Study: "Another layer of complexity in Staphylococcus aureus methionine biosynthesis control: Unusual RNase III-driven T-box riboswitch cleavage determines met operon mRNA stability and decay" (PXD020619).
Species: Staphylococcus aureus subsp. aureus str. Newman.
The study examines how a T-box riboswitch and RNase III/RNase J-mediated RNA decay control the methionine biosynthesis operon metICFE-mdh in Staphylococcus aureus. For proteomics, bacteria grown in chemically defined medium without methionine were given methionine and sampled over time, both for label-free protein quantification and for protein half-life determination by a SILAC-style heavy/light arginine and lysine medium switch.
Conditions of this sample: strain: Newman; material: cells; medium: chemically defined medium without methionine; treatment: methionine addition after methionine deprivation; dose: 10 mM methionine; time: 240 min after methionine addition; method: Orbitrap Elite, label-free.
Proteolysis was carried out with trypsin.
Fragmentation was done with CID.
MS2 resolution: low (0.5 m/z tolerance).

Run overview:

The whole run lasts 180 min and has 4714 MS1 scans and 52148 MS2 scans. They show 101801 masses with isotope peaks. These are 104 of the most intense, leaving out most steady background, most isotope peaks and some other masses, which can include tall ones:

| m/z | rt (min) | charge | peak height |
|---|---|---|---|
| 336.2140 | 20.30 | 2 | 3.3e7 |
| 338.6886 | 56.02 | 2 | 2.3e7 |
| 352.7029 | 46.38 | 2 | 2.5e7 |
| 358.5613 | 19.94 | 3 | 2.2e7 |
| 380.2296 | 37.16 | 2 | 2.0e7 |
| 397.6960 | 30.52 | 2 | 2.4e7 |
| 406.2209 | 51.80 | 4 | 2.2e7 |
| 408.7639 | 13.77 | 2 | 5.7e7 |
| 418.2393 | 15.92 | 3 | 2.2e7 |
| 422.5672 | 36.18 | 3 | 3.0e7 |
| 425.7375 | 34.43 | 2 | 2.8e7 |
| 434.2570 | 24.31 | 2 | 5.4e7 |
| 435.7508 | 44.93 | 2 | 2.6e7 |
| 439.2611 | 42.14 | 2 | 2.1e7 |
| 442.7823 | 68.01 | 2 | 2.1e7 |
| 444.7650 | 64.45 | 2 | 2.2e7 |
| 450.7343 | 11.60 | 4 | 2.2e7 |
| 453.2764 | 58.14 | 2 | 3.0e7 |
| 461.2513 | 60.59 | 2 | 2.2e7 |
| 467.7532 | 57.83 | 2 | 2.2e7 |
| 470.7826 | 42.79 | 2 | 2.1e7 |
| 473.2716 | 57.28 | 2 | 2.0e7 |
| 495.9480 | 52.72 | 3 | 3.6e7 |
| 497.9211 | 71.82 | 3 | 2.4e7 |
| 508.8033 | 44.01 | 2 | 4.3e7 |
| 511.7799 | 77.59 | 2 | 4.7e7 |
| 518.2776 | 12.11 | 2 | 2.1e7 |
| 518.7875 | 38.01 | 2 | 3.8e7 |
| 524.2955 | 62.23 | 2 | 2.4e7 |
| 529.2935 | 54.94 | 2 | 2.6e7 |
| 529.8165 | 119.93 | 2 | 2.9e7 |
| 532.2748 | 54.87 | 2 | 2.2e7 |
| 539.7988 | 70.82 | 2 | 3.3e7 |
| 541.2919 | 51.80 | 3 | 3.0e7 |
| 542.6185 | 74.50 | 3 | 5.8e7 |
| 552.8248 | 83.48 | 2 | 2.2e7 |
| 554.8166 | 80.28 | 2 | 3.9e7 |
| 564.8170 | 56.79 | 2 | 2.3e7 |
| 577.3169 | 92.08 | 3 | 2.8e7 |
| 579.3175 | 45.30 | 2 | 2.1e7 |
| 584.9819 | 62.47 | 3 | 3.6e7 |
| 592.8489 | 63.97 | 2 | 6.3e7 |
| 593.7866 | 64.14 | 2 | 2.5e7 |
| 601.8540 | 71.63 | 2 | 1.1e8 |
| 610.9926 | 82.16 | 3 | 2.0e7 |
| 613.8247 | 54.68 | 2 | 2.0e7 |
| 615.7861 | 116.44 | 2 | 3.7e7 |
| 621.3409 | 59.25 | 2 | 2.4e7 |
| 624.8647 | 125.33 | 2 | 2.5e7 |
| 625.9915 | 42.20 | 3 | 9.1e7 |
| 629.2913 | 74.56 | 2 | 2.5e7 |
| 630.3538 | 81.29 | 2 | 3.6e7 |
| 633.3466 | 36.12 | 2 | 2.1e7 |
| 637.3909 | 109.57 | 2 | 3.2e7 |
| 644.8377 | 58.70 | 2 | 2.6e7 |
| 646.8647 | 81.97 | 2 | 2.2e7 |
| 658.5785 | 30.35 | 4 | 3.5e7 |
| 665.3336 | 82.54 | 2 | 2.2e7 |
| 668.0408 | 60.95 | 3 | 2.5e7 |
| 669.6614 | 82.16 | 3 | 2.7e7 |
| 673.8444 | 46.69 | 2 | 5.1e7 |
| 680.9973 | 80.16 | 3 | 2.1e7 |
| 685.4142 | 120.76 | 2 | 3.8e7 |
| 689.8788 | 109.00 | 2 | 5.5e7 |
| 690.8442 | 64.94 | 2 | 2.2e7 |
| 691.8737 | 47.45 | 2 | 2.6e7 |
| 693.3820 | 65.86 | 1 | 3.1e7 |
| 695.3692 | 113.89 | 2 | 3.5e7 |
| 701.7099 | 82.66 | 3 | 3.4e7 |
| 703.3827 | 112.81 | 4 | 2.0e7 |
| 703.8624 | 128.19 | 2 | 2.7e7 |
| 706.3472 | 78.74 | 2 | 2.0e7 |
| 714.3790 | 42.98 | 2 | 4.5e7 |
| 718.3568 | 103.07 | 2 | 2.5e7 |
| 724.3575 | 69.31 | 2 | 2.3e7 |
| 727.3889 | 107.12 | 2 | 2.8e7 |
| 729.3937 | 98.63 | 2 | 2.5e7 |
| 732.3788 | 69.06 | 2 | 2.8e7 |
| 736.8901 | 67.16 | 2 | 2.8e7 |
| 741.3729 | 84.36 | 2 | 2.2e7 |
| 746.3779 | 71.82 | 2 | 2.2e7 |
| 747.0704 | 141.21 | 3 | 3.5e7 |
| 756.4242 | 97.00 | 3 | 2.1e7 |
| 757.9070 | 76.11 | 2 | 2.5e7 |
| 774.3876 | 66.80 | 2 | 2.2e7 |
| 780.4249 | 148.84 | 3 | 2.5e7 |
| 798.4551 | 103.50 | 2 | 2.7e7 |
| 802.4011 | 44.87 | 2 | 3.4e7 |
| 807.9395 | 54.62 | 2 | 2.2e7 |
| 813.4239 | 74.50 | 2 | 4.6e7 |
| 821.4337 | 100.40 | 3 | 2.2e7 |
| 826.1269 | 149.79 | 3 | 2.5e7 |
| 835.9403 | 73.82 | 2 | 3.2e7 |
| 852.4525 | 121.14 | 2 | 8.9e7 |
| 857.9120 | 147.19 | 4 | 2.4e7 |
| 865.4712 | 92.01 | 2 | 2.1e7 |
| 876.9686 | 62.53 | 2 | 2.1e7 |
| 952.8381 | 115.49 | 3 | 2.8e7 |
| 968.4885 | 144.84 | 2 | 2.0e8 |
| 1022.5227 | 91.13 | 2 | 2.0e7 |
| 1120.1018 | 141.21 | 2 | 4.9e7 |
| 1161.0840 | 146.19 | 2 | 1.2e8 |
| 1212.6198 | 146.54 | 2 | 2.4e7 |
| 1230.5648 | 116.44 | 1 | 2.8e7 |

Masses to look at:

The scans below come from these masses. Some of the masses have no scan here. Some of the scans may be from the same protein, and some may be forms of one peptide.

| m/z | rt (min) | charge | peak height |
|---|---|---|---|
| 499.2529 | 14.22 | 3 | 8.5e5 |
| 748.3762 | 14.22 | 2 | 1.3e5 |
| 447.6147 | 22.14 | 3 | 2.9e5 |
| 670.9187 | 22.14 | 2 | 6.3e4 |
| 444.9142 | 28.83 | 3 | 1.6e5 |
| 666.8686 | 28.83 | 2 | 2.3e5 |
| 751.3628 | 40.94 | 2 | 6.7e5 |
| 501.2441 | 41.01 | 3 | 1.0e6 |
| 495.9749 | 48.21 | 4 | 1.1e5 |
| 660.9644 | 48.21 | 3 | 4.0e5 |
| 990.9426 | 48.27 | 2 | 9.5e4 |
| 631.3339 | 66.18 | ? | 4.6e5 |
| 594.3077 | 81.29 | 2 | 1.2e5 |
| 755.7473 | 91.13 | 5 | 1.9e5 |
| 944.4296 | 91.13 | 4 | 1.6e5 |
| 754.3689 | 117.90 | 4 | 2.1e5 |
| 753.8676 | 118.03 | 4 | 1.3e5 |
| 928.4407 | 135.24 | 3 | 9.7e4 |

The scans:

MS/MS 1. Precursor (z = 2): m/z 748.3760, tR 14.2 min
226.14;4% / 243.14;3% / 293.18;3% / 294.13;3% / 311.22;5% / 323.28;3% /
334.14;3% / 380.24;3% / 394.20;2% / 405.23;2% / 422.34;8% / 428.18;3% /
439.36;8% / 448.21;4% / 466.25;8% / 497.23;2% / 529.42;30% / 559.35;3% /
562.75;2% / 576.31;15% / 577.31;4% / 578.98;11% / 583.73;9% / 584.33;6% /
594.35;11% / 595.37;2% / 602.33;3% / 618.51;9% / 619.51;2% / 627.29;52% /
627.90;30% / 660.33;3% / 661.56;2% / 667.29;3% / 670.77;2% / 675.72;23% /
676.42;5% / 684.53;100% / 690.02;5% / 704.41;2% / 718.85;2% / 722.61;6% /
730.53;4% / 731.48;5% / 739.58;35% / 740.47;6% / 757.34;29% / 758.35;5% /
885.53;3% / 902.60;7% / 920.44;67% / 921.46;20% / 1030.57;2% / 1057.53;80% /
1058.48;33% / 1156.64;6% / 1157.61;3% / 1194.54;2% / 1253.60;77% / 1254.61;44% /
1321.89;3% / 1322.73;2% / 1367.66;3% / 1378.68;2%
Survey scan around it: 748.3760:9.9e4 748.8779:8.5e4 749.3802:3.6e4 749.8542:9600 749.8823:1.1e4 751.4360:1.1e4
Shortlist:
1. KNPVHYYQYQR (99%)
Ion assignments: 226.14 b2-NH3; 243.14 b2; 323.28 b3-NH3; 422.34 b4-NH3; 439.36 b4; 448.21 y3-H2O; 466.25 y3; 529.42 y7++; 559.35 b5-NH3; 576.31 b5 or y4-H2O; 578.98 y8++; 594.35 y4; 595.37 y4 13C; 627.29 y9++; 684.53 y10++; 739.58 prec-H2O++; 757.34 y5; 758.35 y5 13C; 885.53 b7-NH3; 920.44 y6; 921.46 y6 13C; 1030.57 b8; 1057.53 y7; 1058.48 y7 13C; 1156.64 y8; 1157.61 y8 13C; 1253.60 y9; 1254.61 y9 13C; 1367.66 y10

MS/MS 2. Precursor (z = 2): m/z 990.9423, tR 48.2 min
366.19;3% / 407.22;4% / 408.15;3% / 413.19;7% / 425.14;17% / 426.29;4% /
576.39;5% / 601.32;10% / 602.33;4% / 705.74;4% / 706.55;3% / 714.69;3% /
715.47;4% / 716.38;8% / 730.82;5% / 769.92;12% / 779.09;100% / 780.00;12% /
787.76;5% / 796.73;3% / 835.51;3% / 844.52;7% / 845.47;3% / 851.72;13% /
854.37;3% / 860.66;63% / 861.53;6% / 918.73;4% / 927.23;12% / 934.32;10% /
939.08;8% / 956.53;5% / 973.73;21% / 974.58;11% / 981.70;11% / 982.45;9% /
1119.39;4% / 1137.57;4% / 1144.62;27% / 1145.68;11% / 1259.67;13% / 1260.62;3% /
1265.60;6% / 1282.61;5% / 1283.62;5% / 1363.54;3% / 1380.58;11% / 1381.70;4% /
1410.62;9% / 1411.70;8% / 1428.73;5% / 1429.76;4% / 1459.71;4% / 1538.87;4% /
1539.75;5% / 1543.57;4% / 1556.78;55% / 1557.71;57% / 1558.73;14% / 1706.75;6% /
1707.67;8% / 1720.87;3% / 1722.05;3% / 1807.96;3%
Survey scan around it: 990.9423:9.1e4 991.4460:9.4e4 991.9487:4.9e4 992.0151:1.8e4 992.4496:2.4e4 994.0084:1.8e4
Shortlist:
1. NFYPAEDYHQDYYKK (99%)
Ion assignments: 407.22 b3-H2O; 425.14 b3; 426.29 b3 13C; 576.39 b5-NH3; 601.32 y4; 602.33 y4 13C; 716.38 y5; 769.92 y12-H2O++; 779.09 y12++; 844.52 y6; 845.47 y6 13C; 851.72 y13-H2O++; 860.66 y13++; 934.32 y14++; 1137.57 b9; 1144.62 y8; 1145.68 y8 13C; 1259.67 y9; 1260.62 y9 13C; 1265.60 b10; 1363.54 b11-NH3; 1380.58 b11; 1381.70 b11 13C; 1459.71 y11; 1538.87 y12-H2O; 1539.75 y12-NH3; 1543.57 b12; 1556.78 y12; 1557.71 y12 13C; 1706.75 b13

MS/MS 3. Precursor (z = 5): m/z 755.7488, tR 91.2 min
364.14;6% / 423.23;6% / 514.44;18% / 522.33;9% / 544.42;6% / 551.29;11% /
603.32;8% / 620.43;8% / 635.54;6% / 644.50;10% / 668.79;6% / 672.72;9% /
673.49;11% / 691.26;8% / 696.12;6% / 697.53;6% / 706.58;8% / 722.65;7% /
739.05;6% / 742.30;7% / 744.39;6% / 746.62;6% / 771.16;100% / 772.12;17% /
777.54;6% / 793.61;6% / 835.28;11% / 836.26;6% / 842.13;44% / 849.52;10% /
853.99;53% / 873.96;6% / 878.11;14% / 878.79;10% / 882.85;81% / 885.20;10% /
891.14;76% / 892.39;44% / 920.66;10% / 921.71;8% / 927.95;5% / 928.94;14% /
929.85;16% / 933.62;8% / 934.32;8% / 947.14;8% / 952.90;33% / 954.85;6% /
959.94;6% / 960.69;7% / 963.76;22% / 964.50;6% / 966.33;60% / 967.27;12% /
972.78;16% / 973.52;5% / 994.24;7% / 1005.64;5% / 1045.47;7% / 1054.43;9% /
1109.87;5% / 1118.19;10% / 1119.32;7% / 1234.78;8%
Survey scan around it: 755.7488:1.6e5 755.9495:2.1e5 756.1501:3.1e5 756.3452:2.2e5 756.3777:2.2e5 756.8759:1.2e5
Shortlist:
1. TFDPTDDQGQFFDRGESYQPVIFYHDEHQKK (90%)
Ion assignments: 364.14 b3; 522.33 y4-H2O; 771.16 y12++; 842.13 y20+++; 891.14 y21+++; 928.94 b16++; 933.62 y22+++; 952.90 y23+++; 959.94 y15++; 972.78 b17++; 1054.43 b18++; 1118.19 b19++

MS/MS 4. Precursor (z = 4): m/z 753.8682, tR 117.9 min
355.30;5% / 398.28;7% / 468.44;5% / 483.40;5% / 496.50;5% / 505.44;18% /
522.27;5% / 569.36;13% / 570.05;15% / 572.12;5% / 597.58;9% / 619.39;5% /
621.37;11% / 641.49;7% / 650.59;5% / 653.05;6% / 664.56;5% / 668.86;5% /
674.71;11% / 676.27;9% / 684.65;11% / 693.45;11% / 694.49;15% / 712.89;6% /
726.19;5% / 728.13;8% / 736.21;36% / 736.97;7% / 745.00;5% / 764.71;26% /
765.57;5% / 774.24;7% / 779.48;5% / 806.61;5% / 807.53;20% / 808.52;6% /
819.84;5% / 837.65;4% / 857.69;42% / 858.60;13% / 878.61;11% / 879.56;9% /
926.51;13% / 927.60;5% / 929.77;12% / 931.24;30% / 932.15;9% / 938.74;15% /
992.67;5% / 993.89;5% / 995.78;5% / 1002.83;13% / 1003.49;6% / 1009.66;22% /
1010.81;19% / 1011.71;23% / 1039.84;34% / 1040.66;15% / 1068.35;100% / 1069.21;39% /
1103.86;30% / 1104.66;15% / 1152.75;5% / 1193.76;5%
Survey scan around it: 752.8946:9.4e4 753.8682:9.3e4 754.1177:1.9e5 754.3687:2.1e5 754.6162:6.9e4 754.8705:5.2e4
Shortlist:
1. TKEYATLAGGC[Carbamidomethyl]FWC[Carbamidomethyl]MVKPFTSYPGIK (99%)
Ion assignments: 468.44 b9++; 505.44 y9++ or b4-NH3; 522.27 b4; 569.36 y10++; 621.37 y15+++; 650.59 b12++; 664.56 y6; 674.71 y16+++; 684.65 y12++; 693.45 y17+++; 694.49 b6; 736.21 y19+++; 764.71 y13++; 807.53 b7; 808.52 b7 13C; 857.69 y14++; 878.61 b8; 929.77 b16-H2O++; 931.24 y15++; 938.74 b16++; 1002.83 b17++; 1009.66 y9; 1039.84 y17++; 1068.35 y18++; 1103.86 y19++; 1152.75 b11

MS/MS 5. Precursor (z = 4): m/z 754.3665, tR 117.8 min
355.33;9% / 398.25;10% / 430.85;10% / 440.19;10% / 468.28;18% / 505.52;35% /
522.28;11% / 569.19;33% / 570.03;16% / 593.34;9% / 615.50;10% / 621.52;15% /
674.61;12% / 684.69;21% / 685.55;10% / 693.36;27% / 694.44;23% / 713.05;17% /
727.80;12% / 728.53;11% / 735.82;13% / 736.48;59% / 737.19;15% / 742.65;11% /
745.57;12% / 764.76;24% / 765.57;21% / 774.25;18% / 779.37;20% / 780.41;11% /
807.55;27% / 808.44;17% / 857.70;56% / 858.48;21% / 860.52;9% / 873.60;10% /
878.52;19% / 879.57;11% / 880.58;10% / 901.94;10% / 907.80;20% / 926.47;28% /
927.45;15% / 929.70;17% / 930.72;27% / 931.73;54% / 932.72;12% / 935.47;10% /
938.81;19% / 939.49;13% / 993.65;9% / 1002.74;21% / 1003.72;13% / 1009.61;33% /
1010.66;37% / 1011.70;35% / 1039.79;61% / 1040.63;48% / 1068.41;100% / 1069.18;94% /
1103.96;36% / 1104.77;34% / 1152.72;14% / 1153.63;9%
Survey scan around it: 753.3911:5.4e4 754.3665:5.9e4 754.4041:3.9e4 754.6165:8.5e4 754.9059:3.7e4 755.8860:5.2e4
Shortlist:
1. TKEYATLAGGC[Carbamidomethyl]FWC[Carbamidomethyl]MVKPFTSYPGIK isolated at M+2 (99%)
Ion assignments: 505.52 y9++; 522.28 b4; 593.34 b5; 684.69 y12++; 736.48 y19+++; 764.76 y13++; 807.55 b7; 808.44 b7 13C; 857.70 y14++; 860.52 b8-H2O; 878.52 b8; 879.57 b8 13C; 935.47 b9; 938.81 b16++; 1009.61 y9; 1039.79 y17++; 1068.41 y18++; 1103.96 y19++; 1152.72 b11; 1153.63 b11 13C

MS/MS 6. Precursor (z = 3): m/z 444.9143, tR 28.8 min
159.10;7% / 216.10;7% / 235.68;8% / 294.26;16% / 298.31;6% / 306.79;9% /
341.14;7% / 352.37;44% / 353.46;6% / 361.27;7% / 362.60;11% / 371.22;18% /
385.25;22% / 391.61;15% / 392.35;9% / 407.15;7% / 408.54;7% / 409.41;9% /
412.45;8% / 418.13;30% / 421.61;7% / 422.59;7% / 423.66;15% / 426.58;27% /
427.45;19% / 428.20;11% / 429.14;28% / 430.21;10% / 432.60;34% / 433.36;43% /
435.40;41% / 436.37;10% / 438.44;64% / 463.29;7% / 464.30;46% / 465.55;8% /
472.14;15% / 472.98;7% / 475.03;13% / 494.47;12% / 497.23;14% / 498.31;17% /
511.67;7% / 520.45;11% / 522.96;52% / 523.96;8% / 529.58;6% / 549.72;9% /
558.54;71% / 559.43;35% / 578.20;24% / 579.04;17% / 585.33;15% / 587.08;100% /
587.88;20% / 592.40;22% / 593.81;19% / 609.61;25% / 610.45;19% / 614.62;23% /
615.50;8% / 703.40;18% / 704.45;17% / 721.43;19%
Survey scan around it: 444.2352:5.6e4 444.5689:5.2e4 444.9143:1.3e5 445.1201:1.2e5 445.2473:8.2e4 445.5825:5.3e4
Shortlist:
1. KQQLNEQGIFK (99%)
Ion assignments: 294.26 y2; 306.79 b5++; 361.27 y6++; 371.22 b6++; 385.25 b3; 407.15 y3; 435.40 b7++; 464.30 y4; 475.03 y8++; 498.31 b4; 520.45 b9++; 592.40 y5; 593.81 b10++ or y10-H2O++; 721.43 y6

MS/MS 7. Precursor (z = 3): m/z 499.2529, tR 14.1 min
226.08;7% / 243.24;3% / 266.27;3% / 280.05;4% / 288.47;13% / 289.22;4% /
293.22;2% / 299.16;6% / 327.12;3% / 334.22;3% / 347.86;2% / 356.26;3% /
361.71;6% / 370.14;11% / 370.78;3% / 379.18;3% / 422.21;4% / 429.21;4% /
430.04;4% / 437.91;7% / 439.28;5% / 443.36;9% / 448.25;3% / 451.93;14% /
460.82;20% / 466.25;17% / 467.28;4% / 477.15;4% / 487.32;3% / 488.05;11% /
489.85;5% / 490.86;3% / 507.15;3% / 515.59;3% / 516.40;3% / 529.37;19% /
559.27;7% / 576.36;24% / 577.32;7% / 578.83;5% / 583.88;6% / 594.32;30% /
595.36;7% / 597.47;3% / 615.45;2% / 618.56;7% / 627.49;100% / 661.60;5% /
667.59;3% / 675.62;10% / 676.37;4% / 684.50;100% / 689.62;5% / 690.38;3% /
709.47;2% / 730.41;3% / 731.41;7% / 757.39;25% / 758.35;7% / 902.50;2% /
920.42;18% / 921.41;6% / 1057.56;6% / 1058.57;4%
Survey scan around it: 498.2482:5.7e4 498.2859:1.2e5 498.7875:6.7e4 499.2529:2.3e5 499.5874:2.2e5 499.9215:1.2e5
The same neutral mass as scan 1, at another charge and at about the same time. The peaks in common include scan 1's y4, y5, y6, y7, y7++, y8++, y9++ and y10++.
Shortlist:
1. KNPVHYYQYQR (99%)
Ion assignments: 243.24 b2; 370.14 b6++; 379.18 y5++; 422.21 b4-NH3; 439.28 b4; 448.25 y3-H2O; 451.93 b7++; 460.82 y6++; 466.25 y3; 467.28 y3 13C; 529.37 y7++; 576.36 b5; 578.83 y8++; 594.32 y4; 595.36 y4 13C; 597.47 b9++; 627.49 y9++; 684.50 y10++; 757.39 y5; 758.35 y5 13C; 902.50 b7; 920.42 y6; 921.41 y6 13C; 1057.56 y7; 1058.57 y7 13C

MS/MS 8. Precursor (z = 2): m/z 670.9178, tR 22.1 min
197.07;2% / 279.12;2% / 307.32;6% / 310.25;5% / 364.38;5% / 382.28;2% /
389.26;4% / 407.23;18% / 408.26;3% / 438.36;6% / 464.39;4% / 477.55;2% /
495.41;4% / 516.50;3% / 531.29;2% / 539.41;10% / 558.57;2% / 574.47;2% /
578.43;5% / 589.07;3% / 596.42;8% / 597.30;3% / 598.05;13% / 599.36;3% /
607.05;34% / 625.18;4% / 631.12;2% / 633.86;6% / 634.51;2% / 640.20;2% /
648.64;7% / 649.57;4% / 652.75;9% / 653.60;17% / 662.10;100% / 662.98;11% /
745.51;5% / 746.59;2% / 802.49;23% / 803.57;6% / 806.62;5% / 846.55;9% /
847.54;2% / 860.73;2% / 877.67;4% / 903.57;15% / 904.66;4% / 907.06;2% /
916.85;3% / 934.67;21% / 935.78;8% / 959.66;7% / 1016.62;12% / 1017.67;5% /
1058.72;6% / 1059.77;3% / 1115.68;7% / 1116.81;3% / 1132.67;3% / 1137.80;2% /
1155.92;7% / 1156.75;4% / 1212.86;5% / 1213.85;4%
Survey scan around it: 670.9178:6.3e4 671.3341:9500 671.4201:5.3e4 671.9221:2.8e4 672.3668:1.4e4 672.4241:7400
Shortlist: not identified

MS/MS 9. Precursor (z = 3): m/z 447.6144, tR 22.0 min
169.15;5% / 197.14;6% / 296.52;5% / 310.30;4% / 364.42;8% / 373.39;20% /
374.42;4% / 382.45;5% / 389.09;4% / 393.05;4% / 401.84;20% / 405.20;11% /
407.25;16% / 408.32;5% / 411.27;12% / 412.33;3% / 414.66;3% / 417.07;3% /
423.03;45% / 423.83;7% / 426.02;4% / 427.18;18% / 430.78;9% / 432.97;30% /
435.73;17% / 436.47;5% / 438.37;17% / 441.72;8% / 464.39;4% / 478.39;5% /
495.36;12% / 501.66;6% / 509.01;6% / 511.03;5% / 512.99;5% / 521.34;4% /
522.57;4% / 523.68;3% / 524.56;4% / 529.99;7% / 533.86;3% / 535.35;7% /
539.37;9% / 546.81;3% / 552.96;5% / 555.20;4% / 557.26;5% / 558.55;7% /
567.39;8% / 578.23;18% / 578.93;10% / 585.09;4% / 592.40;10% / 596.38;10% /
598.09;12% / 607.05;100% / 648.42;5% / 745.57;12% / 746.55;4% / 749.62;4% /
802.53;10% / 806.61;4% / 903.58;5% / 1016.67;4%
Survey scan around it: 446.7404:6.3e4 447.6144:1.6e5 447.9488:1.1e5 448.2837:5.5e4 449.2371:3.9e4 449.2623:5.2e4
Shortlist:
1. KPVITPIK[Carbamidomethyl]PYK (40%)
2. [Carbamidomethyl]-KPVITPIKPYK (20%)
3. K[Carbamidomethyl]PVITPIKPYK (5%)
4. anything else (35%)
Positional isomers that this scan does not fully resolve.
Ion assignments for the leading candidate: 401.84 y6++; 405.20 y10+++; 407.25 y3; 408.32 y3 13C; 438.37 b4; 441.72 prec-H2O+++; 509.01 y8++; 521.34 b5-H2O; 539.37 b5; 558.55 y9++; 592.40 y4; 598.09 b10++ or y10-H2O++; 607.05 y10++; 749.62 b7; 802.53 y6; 903.58 y7; 1016.67 y8

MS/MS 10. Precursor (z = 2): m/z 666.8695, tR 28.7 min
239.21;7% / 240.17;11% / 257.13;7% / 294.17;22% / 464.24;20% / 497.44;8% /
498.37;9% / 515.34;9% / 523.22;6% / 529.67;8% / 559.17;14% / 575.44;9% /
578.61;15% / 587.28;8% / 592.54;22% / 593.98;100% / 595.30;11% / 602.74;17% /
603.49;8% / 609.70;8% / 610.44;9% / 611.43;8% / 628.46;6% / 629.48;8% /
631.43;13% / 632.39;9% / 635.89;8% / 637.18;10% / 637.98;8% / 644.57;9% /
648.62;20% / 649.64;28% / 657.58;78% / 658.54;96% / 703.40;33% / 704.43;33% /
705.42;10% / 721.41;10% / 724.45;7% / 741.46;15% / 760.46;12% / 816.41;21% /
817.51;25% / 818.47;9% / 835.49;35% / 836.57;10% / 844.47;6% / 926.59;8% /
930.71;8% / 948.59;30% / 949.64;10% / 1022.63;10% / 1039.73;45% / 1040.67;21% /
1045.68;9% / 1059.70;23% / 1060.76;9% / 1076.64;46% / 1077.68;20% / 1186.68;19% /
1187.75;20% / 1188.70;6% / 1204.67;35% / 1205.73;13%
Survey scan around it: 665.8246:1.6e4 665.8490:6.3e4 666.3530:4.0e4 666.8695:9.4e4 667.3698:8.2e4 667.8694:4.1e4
Same neutral mass as scan 6, at another charge and at about the same time. Shared peaks include scan 6's b4, y2, y4, y5 and y6.
Shortlist:
1. KQQLNEQGIFK (99%)
Ion assignments: 239.21 b2-H2O; 240.17 b2-NH3; 257.13 b2; 294.17 y2; 464.24 y4; 498.37 b4; 592.54 y5; 593.98 b10++ or y10-H2O++; 595.30 b5-NH3; 657.58 prec-H2O++; 721.41 y6; 724.45 b6-NH3; 741.46 b6; 817.51 y7-H2O; 835.49 y7; 836.57 y7 13C; 926.59 b8; 948.59 y8; 949.64 y8 13C; 1022.63 b9-NH3; 1039.73 b9; 1040.67 b9 13C; 1076.64 y9; 1077.68 y9 13C; 1186.68 b10; 1204.67 y10; 1205.73 y10 13C

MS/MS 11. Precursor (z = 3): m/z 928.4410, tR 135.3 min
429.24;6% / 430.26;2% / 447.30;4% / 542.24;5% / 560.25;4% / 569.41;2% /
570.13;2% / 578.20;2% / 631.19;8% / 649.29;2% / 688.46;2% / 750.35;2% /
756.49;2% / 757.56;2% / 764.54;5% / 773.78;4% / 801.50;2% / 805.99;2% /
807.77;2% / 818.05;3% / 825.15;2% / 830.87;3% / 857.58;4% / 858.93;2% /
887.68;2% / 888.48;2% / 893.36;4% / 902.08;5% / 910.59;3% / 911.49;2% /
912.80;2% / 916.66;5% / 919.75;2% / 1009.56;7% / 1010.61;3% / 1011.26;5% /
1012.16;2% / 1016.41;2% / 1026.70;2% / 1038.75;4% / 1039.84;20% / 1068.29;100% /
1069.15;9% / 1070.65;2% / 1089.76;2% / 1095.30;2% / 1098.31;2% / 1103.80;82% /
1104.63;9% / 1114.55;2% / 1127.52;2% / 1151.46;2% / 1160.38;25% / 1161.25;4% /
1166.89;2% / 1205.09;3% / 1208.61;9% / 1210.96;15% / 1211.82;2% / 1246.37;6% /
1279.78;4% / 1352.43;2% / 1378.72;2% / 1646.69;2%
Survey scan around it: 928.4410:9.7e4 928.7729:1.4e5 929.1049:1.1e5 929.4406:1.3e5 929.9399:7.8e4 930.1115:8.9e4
Against scan 4, the neutral mass is about 229.14 Da lighter. Recurring here: that scan's y9, y13++, y14++, y17++, y18++ and y19++. Shifted by that mass: scan 4's b7 to 578.20 (b5 here).
Shortlist:
1. EYATLAGGC[Carbamidomethyl]FWC[Carbamidomethyl]MVKPFTSYPGIK (99%)
Ion assignments: 447.30 b4-H2O; 578.20 b5; 688.46 b7-H2O; 764.54 y13++; 857.58 y14++; 1009.56 y9; 1010.61 y9 13C; 1011.26 y16++; 1039.84 y17++; 1068.29 y18++; 1103.80 y19++; 1160.38 y20++; 1210.96 y21++; 1246.37 y22++; 1646.69 b14

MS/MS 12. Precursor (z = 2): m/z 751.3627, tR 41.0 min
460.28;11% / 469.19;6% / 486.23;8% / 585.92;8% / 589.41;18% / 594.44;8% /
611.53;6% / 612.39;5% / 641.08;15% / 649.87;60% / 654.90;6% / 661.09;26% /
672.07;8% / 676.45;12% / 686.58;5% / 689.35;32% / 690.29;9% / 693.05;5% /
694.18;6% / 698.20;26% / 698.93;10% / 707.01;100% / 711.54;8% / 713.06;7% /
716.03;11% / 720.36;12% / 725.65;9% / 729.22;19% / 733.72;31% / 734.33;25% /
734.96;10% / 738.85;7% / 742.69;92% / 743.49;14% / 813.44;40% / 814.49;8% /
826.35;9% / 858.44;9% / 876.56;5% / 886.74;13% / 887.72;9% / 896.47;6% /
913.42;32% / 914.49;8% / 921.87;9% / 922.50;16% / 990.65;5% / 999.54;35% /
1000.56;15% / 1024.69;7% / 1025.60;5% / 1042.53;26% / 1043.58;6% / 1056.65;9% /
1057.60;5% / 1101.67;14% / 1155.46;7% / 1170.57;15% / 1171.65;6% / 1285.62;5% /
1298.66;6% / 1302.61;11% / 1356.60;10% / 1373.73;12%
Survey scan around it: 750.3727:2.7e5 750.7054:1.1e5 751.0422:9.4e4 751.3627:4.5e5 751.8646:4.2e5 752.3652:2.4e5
Shortlist:
1. KAFIESHWGNQNA (99%)
Ion assignments: 460.28 b4; 486.23 y5-NH3; 585.92 b10++; 589.41 b5; 649.87 b11++; 676.45 b6; 689.35 y6; 690.29 y6 13C; 707.01 b12++; 742.69 prec-H2O++; 813.44 b7; 814.49 b7 13C; 826.35 y7; 896.47 y8-NH3; 913.42 y8; 914.49 y8 13C; 999.54 b8; 1000.56 b8 13C; 1042.53 y9; 1043.58 y9 13C; 1056.65 b9; 1057.60 b9 13C; 1155.46 y10; 1170.57 b10; 1171.65 b10 13C; 1285.62 y11-NH3; 1298.66 b11; 1302.61 y11; 1356.60 y12-NH3; 1373.73 y12

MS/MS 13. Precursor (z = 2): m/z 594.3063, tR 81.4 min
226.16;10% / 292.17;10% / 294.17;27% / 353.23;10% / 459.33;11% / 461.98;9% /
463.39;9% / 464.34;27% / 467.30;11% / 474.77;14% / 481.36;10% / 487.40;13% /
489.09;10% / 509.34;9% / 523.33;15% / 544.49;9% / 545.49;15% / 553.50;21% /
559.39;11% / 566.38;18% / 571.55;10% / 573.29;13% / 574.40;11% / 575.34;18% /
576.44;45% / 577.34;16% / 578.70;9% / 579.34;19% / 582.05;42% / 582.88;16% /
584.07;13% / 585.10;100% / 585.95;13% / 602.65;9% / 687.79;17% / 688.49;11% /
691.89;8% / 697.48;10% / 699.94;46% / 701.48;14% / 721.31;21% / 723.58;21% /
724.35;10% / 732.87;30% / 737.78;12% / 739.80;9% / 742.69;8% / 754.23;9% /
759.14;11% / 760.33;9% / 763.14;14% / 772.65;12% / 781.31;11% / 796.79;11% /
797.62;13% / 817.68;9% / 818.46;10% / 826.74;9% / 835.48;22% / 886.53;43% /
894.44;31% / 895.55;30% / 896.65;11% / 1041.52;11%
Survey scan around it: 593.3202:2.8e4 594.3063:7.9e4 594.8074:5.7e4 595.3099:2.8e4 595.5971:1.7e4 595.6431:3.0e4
Relative to scan 6, this peptide measures about 145.12 Da lighter. The peaks in common include that scan's y2, y4, y6 and y8++. Moved by the same mass: scan 6's b4 to 353.23 (b3 here).
Shortlist:
1. [Gln->pyro-Glu]-QQLNEQGIFK (99%)
Ion assignments: 294.17 y2; 353.23 b3; 464.34 y4; 467.30 b4; 474.77 y8++; 575.34 y5-NH3; 585.10 prec-H2O++; 721.31 y6; 781.31 b7; 818.46 y7-NH3; 835.48 y7; 894.44 b8; 1041.52 b9

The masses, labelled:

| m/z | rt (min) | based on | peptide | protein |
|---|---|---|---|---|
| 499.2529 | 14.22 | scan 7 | KNPVHYYQYQR | msrA2 |
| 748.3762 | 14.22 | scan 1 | KNPVHYYQYQR | msrA2 |
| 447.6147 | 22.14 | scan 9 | KPVITPIK[Carbamidomethyl]PYK (only a guess) | msrA2, if the peptide is right |
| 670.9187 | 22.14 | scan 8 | unknown | - |
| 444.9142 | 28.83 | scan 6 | KQQLNEQGIFK | msrA2 |
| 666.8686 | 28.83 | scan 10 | KQQLNEQGIFK | msrA2 |
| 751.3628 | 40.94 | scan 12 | KAFIESHWGNQNA | msrA2 |
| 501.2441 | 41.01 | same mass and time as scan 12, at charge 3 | KAFIESHWGNQNA | msrA2 |
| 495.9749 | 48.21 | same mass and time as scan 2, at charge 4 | NFYPAEDYHQDYYKK | msrA2 |
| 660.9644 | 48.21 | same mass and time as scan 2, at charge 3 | NFYPAEDYHQDYYKK | msrA2 |
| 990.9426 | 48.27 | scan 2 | NFYPAEDYHQDYYKK | msrA2 |
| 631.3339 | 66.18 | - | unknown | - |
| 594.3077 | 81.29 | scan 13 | [Gln->pyro-Glu]-QQLNEQGIFK | msrA2 |
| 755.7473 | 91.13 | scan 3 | TFDPTDDQGQFFDRGESYQPVIFYHDEHQKK | msrA2 |
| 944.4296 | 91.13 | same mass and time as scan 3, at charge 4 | TFDPTDDQGQFFDRGESYQPVIFYHDEHQKK | msrA2 |
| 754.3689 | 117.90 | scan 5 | TKEYATLAGGC[Carbamidomethyl]FWC[Carbamidomethyl]MVKPFTSYPGIK isolated at M+2 | msrA2 |
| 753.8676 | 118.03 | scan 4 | TKEYATLAGGC[Carbamidomethyl]FWC[Carbamidomethyl]MVKPFTSYPGIK | msrA2 |
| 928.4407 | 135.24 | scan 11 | EYATLAGGC[Carbamidomethyl]FWC[Carbamidomethyl]MVKPFTSYPGIK | msrA2 |

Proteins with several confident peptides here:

- Scans 1, 2, 3, 4, 5, 6, 7, 10, 11, 12 and 13: 8 peptides of Peptide methionine sulfoxide reductase MsrA 2 (msrA2, P65445). These scans cover residues 2-27, 78-108, 114-124, 136-160 and 165-177 of its 177 residues. Scan 9 may belong here too.